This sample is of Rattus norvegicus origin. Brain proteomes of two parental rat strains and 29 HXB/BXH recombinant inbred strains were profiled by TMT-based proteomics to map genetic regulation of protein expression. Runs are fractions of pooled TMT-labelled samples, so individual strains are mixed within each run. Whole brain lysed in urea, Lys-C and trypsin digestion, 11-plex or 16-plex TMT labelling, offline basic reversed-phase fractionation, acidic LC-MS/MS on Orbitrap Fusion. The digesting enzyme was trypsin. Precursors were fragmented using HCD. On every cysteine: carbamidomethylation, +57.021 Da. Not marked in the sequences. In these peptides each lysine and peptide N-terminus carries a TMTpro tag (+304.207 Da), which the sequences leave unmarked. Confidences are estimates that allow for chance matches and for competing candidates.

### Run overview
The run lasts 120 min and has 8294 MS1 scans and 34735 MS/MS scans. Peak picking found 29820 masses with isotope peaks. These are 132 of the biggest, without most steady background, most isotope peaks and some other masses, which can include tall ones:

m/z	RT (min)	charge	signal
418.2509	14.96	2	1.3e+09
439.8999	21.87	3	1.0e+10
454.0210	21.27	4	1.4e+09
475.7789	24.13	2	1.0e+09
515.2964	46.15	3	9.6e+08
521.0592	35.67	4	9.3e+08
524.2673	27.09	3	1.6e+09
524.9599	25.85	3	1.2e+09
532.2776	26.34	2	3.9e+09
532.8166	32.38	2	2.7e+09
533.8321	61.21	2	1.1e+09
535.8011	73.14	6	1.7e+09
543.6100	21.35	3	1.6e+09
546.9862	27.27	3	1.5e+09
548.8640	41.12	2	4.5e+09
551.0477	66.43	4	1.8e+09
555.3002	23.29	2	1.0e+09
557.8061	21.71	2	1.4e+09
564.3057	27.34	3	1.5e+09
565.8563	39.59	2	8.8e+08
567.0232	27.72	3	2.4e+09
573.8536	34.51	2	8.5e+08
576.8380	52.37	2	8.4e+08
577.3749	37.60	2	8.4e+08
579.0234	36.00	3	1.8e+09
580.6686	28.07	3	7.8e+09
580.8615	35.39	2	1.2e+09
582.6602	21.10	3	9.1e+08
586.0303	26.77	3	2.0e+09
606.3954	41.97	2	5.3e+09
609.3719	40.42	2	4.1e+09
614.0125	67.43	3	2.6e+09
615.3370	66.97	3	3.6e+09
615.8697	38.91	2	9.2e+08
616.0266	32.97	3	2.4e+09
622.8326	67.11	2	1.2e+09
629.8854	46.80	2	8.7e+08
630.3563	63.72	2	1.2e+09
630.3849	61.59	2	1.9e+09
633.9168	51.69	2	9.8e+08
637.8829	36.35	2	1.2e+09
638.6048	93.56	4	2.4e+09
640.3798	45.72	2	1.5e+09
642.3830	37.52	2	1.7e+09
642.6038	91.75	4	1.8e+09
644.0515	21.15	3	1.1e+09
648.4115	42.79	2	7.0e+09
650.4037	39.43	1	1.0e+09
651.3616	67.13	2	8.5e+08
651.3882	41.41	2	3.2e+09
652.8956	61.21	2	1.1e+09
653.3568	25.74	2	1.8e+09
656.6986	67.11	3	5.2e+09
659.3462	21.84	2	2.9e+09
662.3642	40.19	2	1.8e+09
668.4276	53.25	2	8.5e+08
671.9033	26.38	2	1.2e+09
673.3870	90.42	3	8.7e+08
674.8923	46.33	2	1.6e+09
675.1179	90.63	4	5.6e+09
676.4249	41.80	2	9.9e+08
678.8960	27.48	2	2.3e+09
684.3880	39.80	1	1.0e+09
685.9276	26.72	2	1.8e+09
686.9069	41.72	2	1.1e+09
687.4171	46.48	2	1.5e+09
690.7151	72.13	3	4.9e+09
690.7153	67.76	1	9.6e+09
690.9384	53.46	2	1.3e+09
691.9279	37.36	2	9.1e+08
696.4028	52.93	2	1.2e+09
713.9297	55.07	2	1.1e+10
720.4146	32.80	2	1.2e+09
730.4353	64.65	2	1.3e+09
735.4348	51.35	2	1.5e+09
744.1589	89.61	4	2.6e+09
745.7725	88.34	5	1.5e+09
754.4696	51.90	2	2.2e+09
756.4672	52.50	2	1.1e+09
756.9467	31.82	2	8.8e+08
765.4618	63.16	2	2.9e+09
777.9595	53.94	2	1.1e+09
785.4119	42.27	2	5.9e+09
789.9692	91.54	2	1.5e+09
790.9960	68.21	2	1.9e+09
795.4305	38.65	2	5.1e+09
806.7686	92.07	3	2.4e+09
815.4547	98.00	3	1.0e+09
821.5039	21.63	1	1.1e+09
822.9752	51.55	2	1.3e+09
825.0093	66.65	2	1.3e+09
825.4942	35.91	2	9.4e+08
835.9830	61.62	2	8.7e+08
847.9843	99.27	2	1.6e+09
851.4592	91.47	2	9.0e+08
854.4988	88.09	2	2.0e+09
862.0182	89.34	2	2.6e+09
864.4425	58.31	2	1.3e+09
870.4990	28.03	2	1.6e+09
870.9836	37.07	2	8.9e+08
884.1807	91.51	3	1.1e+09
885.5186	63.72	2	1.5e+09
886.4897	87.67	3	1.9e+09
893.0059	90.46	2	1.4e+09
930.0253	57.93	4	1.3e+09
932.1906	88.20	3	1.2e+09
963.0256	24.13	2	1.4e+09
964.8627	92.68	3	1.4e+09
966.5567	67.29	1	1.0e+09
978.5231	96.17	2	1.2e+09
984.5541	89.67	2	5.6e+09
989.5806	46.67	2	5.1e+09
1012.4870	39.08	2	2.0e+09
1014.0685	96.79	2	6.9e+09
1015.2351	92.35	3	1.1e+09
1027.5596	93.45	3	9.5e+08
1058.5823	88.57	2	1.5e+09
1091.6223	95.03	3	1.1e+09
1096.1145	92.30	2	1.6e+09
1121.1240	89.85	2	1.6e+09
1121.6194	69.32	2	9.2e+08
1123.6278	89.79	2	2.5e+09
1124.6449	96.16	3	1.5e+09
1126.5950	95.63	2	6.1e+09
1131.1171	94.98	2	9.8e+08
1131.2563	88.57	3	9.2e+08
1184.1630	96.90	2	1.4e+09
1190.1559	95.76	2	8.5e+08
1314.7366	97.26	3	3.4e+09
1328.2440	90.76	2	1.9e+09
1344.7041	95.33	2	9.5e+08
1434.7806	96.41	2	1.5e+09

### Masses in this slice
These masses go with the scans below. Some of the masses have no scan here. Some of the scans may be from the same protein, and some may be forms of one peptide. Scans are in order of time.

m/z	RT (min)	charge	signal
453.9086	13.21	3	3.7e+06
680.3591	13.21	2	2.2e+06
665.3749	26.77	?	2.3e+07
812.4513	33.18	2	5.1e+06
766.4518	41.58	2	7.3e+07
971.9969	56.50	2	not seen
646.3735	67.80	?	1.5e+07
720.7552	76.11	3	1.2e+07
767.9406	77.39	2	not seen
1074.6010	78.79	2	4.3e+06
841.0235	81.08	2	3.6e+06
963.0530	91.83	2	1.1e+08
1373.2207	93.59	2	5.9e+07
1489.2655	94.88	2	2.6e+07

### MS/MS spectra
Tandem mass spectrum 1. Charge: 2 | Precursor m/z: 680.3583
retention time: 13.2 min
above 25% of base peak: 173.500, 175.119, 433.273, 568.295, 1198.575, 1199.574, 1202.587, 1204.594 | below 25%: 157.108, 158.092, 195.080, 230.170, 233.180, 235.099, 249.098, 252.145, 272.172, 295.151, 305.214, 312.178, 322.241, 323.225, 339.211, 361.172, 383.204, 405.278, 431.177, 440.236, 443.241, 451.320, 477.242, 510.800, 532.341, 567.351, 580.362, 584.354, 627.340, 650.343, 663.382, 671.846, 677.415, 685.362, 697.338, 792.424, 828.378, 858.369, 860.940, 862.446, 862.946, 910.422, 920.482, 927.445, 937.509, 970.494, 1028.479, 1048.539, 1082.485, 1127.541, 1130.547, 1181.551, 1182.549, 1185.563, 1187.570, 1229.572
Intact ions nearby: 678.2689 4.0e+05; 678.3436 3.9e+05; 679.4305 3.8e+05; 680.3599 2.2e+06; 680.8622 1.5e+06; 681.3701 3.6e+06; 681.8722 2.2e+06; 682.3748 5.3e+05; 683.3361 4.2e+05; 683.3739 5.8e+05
Putative peptide: QVMEQQHR, probability 99%
Matched peaks:
m/z 157.108: y1-H2O
m/z 158.092: y1-NH3
m/z 175.119: y1
m/z 295.151: y2-NH3
m/z 305.214: whole tag
m/z 312.178: y2
m/z 405.278: a1
m/z 433.273: b1
m/z 440.236: y3
m/z 532.341: b2
m/z 568.295: y4
m/z 663.382: b3
m/z 671.846: p-NH3²⁺
m/z 697.338: y5
m/z 792.424: b4
m/z 828.378: y6
m/z 910.422: y7-NH3
m/z 920.482: b5
m/z 927.445: y7
m/z 1048.539: b6

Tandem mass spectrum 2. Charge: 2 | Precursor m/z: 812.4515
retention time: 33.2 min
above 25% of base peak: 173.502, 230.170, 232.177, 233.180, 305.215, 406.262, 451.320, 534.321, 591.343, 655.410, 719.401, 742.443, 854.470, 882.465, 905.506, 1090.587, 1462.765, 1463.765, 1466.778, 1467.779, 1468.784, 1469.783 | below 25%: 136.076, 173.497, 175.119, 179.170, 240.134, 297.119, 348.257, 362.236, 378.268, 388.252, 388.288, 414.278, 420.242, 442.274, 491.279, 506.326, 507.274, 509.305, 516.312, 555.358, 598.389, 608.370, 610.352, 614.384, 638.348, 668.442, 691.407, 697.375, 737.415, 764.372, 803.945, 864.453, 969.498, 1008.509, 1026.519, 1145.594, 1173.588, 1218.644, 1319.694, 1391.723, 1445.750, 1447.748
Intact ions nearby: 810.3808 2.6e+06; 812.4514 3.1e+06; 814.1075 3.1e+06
Putative peptide: TQGQYSGFK, probability 99%
Matched peaks:
m/z 136.076: Y immonium
m/z 305.215: whole tag
m/z 378.268: a1
m/z 406.262: b1
m/z 451.320: y1
m/z 506.326: a2
m/z 516.312: b2-H2O
m/z 534.321: b2
m/z 591.343: b3
m/z 598.389: y2
m/z 655.410: y3
m/z 691.407: a4
m/z 719.401: b4
m/z 742.443: y4
m/z 803.945: p-NH3²⁺
m/z 854.470: a5
m/z 864.453: b5-H2O
m/z 882.465: b5
m/z 905.506: y5
m/z 969.498: b6
m/z 1008.509: b7-H2O
m/z 1026.519: b7
m/z 1090.587: y7
m/z 1145.594: a8
m/z 1173.588: b8
m/z 1218.644: y8

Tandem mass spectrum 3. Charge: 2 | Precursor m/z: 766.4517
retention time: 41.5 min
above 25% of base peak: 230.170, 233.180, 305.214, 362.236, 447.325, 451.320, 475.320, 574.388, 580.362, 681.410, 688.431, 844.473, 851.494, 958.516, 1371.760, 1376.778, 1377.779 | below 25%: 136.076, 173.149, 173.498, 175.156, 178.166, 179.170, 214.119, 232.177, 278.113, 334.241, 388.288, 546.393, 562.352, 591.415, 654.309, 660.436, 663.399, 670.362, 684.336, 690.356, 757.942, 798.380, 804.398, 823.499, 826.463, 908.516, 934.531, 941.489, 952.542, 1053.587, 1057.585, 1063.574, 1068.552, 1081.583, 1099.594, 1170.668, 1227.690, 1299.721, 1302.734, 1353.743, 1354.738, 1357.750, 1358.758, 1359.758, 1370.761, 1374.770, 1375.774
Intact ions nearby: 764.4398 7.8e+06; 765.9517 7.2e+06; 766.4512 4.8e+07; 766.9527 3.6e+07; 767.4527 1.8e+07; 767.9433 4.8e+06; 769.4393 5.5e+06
Putative peptide: GIVNYTEK, probability 99%
Matched peaks:
m/z 136.076: Y immonium
m/z 214.119: int VN
m/z 278.113: int NY
m/z 305.214: whole tag
m/z 334.241: a1
m/z 362.236: b1
m/z 447.325: a2
m/z 451.320: y1
m/z 475.320: b2
m/z 546.393: a3
m/z 562.352: y2-H2O
m/z 574.388: b3
m/z 580.362: y2
m/z 660.436: a4
m/z 663.399: y3-H2O
m/z 681.410: y3
m/z 688.431: b4
m/z 757.942: p-NH3²⁺
m/z 823.499: a5
m/z 826.463: y4-H2O
m/z 844.473: y4
m/z 851.494: b5
m/z 934.531: b6-H2O
m/z 941.489: y5-NH3
m/z 952.542: b6
m/z 958.516: y5
m/z 1053.587: a7
m/z 1057.585: y6
m/z 1063.574: b7-H2O
m/z 1081.583: b7
m/z 1170.668: y7

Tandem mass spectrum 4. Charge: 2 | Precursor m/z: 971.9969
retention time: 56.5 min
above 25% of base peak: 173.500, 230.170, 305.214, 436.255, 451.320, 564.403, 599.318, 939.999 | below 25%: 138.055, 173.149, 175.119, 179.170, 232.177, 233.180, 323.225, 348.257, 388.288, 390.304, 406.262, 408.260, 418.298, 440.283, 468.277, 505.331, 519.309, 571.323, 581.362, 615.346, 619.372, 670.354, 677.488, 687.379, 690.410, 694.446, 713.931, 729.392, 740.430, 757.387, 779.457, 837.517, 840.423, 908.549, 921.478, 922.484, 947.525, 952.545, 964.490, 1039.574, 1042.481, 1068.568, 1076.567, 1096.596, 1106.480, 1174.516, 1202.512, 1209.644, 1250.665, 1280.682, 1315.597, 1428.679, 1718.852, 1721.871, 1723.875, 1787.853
Putative peptide: MYASM[+15.9949]SDCLIK, probability 99%
Matched peaks:
m/z 305.214: whole tag
m/z 408.260: a1
m/z 436.255: b1
m/z 451.320: y1
m/z 564.403: y2
m/z 571.323: a2
m/z 599.318: b2
m/z 670.354: b3
m/z 677.488: y3
m/z 729.392: a4
m/z 757.387: b4
m/z 837.517: y4
m/z 840.423: b5-CH4SO
m/z 939.999: p-CH4SO²⁺
m/z 952.545: y5
m/z 1039.574: y6
m/z 1042.481: b7-CH4SO
m/z 1106.480: b7
m/z 1202.512: b8-CH4SO
m/z 1209.644: y8-CH4SO
m/z 1280.682: y9-CH4SO
m/z 1315.597: b9-CH4SO
m/z 1428.679: b10-CH4SO

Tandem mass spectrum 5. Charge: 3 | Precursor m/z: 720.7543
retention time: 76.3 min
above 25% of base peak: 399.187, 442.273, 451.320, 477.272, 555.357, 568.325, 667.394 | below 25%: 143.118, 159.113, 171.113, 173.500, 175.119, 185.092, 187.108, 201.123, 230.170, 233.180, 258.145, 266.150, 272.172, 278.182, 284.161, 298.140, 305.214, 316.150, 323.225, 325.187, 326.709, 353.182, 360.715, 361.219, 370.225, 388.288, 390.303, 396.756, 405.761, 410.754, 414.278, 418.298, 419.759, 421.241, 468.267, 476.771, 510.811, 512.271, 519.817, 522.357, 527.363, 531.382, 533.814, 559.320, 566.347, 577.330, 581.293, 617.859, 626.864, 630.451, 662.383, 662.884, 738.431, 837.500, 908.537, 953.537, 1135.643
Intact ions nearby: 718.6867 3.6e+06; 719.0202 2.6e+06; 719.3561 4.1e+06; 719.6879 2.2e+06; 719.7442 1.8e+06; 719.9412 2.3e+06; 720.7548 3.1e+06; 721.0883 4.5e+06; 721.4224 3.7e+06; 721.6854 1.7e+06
Putative peptide: HLPSVDISVAVATDK, probability 99%
Matched peaks:
m/z 143.118: int VA-CO
m/z 159.113: int SV-CO
m/z 171.113: int VA
m/z 185.092: int PS
m/z 187.108: int SV
m/z 201.123: int IS
m/z 258.145: int SVA
m/z 266.150: int PSV-H2O
m/z 278.182: b2²⁺
m/z 284.161: int PSV
m/z 298.140: int DIS-H2O
m/z 305.214: whole tag
m/z 316.150: int DIS
m/z 326.709: b3²⁺
m/z 360.715: y4-H2O²⁺
m/z 361.219: b4-H2O²⁺
m/z 370.225: b4²⁺
m/z 399.187: int PSVD
m/z 410.754: b5-H2O²⁺
m/z 414.278: a1
m/z 419.759: b5²⁺
m/z 442.273: b1
m/z 451.320: y1
m/z 468.267: b6-H2O²⁺
m/z 477.272: b6²⁺
m/z 512.271: int PSVDI
m/z 527.363: a2
m/z 533.814: b7²⁺
m/z 555.357: b2
m/z 566.347: y2
m/z 568.325: b8-H2O²⁺
m/z 577.330: b8²⁺
m/z 617.859: b9-H2O²⁺
m/z 626.864: b9²⁺
m/z 662.383: b10²⁺
m/z 662.884: b10²⁺ isotope
m/z 667.394: y3
m/z 738.431: y4
m/z 837.500: y5
m/z 908.537: y6
m/z 953.537: b6
m/z 1135.643: b8-H2O

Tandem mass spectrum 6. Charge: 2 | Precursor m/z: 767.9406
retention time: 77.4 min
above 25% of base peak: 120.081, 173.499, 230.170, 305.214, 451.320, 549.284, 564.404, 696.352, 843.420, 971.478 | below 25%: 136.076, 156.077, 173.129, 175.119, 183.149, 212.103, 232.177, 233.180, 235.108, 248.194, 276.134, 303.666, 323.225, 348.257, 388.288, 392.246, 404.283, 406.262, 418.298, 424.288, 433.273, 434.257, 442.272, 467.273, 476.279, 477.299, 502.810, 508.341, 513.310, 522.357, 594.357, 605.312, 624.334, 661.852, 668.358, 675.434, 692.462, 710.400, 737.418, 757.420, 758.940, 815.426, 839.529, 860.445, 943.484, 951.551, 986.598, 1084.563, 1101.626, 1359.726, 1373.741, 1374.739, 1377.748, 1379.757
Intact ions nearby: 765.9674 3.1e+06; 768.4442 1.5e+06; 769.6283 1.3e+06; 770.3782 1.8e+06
Putative peptide: EDFFQIK, probability 99%
Matched peaks:
m/z 120.081: F immonium
m/z 276.134: int FQ
m/z 305.214: whole tag
m/z 406.262: a1
m/z 434.257: b1
m/z 451.320: y1
m/z 549.284: b2
m/z 564.404: y2
m/z 668.358: a3
m/z 675.434: y3-NH3
m/z 692.462: y3
m/z 696.352: b3
m/z 758.940: p-H2O²⁺
m/z 815.426: a4
m/z 839.529: y4
m/z 843.420: b4
m/z 943.484: a5
m/z 971.478: b5
m/z 986.598: y5
m/z 1084.563: b6
m/z 1101.626: y6

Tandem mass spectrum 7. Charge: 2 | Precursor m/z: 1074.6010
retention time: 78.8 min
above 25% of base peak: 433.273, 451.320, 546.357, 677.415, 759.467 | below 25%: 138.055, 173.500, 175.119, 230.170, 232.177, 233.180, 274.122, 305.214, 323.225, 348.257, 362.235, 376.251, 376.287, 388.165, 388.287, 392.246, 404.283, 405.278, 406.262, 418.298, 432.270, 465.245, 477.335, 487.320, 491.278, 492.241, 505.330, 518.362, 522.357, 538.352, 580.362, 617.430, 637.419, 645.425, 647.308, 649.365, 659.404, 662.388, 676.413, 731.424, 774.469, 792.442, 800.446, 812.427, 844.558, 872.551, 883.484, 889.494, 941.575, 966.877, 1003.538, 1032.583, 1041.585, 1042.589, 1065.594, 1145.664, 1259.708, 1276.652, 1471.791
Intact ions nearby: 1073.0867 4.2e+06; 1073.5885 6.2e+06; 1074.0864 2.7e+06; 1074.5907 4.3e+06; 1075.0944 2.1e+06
Putative peptide: QLVNICINPDPEK, probability 99%
Matched peaks:
m/z 274.122: int IC
m/z 305.214: whole tag
m/z 388.165: int NIC
m/z 405.278: a1
m/z 433.273: b1
m/z 451.320: y1
m/z 518.362: a2
m/z 546.357: b2
m/z 580.362: y2
m/z 617.430: a3
m/z 645.425: b3
m/z 659.404: y3-H2O
m/z 677.415: y3
m/z 759.467: b4
m/z 792.442: y4
m/z 844.558: a5
m/z 872.551: b5
m/z 889.494: y5
m/z 1003.538: y6
m/z 1032.583: b6
m/z 1065.594: p-H2O²⁺
m/z 1145.664: b7
m/z 1259.708: b8
m/z 1276.652: y8
m/z 1471.791: b10

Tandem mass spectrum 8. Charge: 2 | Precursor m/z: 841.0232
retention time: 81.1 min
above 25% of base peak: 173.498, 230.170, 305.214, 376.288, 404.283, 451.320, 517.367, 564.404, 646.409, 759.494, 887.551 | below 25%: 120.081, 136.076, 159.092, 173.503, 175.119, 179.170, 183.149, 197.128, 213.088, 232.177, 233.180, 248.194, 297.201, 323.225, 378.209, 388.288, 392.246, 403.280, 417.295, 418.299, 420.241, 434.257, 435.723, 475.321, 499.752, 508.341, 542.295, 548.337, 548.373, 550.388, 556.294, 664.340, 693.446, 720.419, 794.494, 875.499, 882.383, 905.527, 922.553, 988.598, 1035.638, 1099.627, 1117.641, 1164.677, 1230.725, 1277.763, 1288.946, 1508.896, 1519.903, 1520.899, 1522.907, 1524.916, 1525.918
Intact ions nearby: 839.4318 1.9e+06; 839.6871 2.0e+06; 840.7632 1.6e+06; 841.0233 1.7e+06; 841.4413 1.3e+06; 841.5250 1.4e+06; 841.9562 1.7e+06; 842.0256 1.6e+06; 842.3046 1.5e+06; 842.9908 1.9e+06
Putative peptide: VLELQTELK, probability 99%
Matched peaks:
m/z 305.214: whole tag
m/z 376.288: a1
m/z 404.283: b1
m/z 451.320: y1
m/z 517.367: b2
m/z 564.404: y2
m/z 646.409: b3
m/z 693.446: y3
m/z 759.494: b4
m/z 794.494: y4
m/z 887.551: b5
m/z 905.527: y5-NH3
m/z 922.553: y5
m/z 988.598: b6
m/z 1035.638: y6
m/z 1099.627: b7-H2O
m/z 1117.641: b7
m/z 1164.677: y7
m/z 1230.725: b8
m/z 1277.763: y8

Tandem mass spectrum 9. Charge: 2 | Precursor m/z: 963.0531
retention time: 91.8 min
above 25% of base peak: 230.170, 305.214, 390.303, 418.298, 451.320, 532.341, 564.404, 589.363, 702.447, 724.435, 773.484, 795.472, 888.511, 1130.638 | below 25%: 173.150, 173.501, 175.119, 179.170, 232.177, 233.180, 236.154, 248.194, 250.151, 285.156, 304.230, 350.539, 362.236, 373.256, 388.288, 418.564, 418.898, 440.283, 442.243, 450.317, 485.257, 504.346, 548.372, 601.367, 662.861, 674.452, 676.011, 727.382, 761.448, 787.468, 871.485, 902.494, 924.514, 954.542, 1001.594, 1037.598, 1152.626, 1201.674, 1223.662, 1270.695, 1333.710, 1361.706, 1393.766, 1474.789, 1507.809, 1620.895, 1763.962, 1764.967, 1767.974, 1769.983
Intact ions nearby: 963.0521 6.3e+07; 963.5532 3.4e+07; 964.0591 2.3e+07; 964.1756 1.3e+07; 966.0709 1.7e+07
Putative peptide: LNGLADLEACIK, probability 99%
Matched peaks:
m/z 285.156: int NGL
m/z 305.214: whole tag
m/z 390.303: a1
m/z 418.298: b1
m/z 451.320: y1
m/z 504.346: a2
m/z 532.341: b2
m/z 564.404: y2
m/z 589.363: b3
m/z 674.452: a4
m/z 702.447: b4
m/z 724.435: y3
m/z 773.484: b5
m/z 795.472: y4
m/z 871.485: b6-NH3
m/z 888.511: b6
m/z 924.514: y5
m/z 954.542: p-NH3²⁺
m/z 1001.594: b7
m/z 1037.598: y6
m/z 1130.638: b8
m/z 1152.626: y7
m/z 1201.674: b9
m/z 1223.662: y8
m/z 1333.710: a10
m/z 1361.706: b10
m/z 1393.766: y10
m/z 1474.789: b11
m/z 1507.809: y11

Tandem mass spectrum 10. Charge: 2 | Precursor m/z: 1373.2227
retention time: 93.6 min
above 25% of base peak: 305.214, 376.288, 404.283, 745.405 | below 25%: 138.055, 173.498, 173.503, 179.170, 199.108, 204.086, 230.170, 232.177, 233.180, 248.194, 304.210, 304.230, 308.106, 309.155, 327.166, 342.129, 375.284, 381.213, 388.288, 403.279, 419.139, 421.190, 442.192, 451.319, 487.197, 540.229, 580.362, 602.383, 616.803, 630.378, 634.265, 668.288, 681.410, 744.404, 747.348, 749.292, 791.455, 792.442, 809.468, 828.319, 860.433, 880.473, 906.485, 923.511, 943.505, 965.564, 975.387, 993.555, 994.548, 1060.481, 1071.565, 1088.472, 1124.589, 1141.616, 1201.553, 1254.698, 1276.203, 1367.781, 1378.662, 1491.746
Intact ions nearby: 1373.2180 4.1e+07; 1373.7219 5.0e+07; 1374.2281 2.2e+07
Putative peptide: VPEDPTQCFLLFANQTEK, probability 99%
Matched peaks:
m/z 199.108: int PT
m/z 305.214: whole tag
m/z 308.106: int CF
m/z 309.155: int PTQ-H2O
m/z 327.166: int PTQ
m/z 342.129: int PED
m/z 376.288: a1
m/z 404.283: b1
m/z 421.190: int CFL
m/z 442.192: int DPTQ
m/z 451.319: y1
m/z 487.197: int PTQC
m/z 540.229: int PEDPT
m/z 580.362: y2
m/z 602.383: a3
m/z 630.378: b3
m/z 634.265: int PTQCF
m/z 668.288: int PEDPTQ
m/z 681.410: y3
m/z 745.405: b4
m/z 747.348: int PTQCFL
m/z 791.455: y4-H2O
m/z 792.442: y4-NH3
m/z 809.468: y4
m/z 906.485: y5-NH3
m/z 923.511: y5
m/z 943.505: b6
m/z 994.548: y6
m/z 1071.565: b7
m/z 1124.589: y7-NH3
m/z 1141.616: y7
m/z 1254.698: y8
m/z 1367.781: y9
m/z 1378.662: b9
m/z 1491.746: b10

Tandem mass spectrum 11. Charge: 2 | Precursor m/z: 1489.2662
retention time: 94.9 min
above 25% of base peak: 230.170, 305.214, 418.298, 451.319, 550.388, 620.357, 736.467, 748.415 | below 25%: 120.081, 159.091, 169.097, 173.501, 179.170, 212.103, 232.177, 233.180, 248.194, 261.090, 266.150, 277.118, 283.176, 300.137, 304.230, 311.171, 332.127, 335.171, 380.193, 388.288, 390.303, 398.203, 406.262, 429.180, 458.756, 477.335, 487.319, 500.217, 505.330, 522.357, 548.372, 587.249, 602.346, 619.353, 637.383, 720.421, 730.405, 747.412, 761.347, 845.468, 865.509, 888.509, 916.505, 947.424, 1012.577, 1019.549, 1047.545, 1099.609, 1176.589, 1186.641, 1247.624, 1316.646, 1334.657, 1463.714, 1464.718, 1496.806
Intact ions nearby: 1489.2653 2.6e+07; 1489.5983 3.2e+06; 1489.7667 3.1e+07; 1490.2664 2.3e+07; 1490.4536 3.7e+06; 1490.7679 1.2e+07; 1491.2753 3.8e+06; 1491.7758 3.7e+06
Putative peptide: LSDQPAMEASFPNVSSFEWVK, probability 99%
Matched peaks:
m/z 120.081: F immonium
m/z 159.091: W immonium
m/z 169.097: int PA
m/z 212.103: int PN
m/z 261.090: int ME
m/z 277.118: int FE
m/z 300.137: int PAM
m/z 305.214: whole tag
m/z 311.171: int PNV
m/z 332.127: int AME
m/z 390.303: a1
m/z 398.203: int PNVS
m/z 418.298: b1
m/z 429.180: int PAME
m/z 451.319: y1
m/z 477.335: a2
m/z 487.319: b2-H2O
m/z 500.217: int PAMEA
m/z 505.330: b2
m/z 550.388: y2
m/z 587.249: int PAMEAS
m/z 602.346: b3-H2O
m/z 620.357: b3
m/z 720.421: a4
m/z 730.405: b4-H2O
m/z 736.467: y3
m/z 748.415: b4
m/z 845.468: b5
m/z 865.509: y4
m/z 888.509: a6
m/z 916.505: b6
m/z 1012.577: y5
m/z 1019.549: a7
m/z 1047.545: b7
m/z 1099.609: y6
m/z 1176.589: b8
m/z 1186.641: y7
m/z 1247.624: b9
m/z 1316.646: b10-H2O
m/z 1334.657: b10
m/z 1463.714: b11-H2O
m/z 1464.718: b11-H2O isotope
m/z 1496.806: y10

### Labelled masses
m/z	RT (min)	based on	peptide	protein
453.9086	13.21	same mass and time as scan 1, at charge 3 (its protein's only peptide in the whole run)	QVMEQQHR	Evl (rests on one peptide)
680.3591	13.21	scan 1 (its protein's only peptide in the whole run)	QVMEQQHR	Evl (rests on one peptide)
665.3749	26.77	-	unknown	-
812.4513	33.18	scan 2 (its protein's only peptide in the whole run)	TQGQYSGFK	P2rx7 (rests on one peptide)
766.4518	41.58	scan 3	GIVNYTEK	Prepl
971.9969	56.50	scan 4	MYASM[+15.9949]SDCLIK	Slc25a22
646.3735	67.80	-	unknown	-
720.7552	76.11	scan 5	HLPSVDISVAVATDK	Pdhx
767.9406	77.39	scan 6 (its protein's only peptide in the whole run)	EDFFQIK	Samd9 (rests on one peptide)
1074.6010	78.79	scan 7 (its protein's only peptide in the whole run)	QLVNICINPDPEK	Nek7 (rests on one peptide)
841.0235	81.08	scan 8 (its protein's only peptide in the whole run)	VLELQTELK	Bicd2 (rests on one peptide)
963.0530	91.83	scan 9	LNGLADLEACIK	Prepl
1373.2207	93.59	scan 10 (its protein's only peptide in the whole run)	VPEDPTQCFLLFANQTEK	Cyb5r1 (rests on one peptide)
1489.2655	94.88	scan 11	LSDQPAMEASFPNVSSFEWVK	Prepl

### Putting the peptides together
- Scans 3, 9 and 11: 3 peptides of Prolyl endopeptidase-like (Prepl, Q5HZA6). These scans cover residues 188-208, 528-539 and 651-658 of its 726 residues.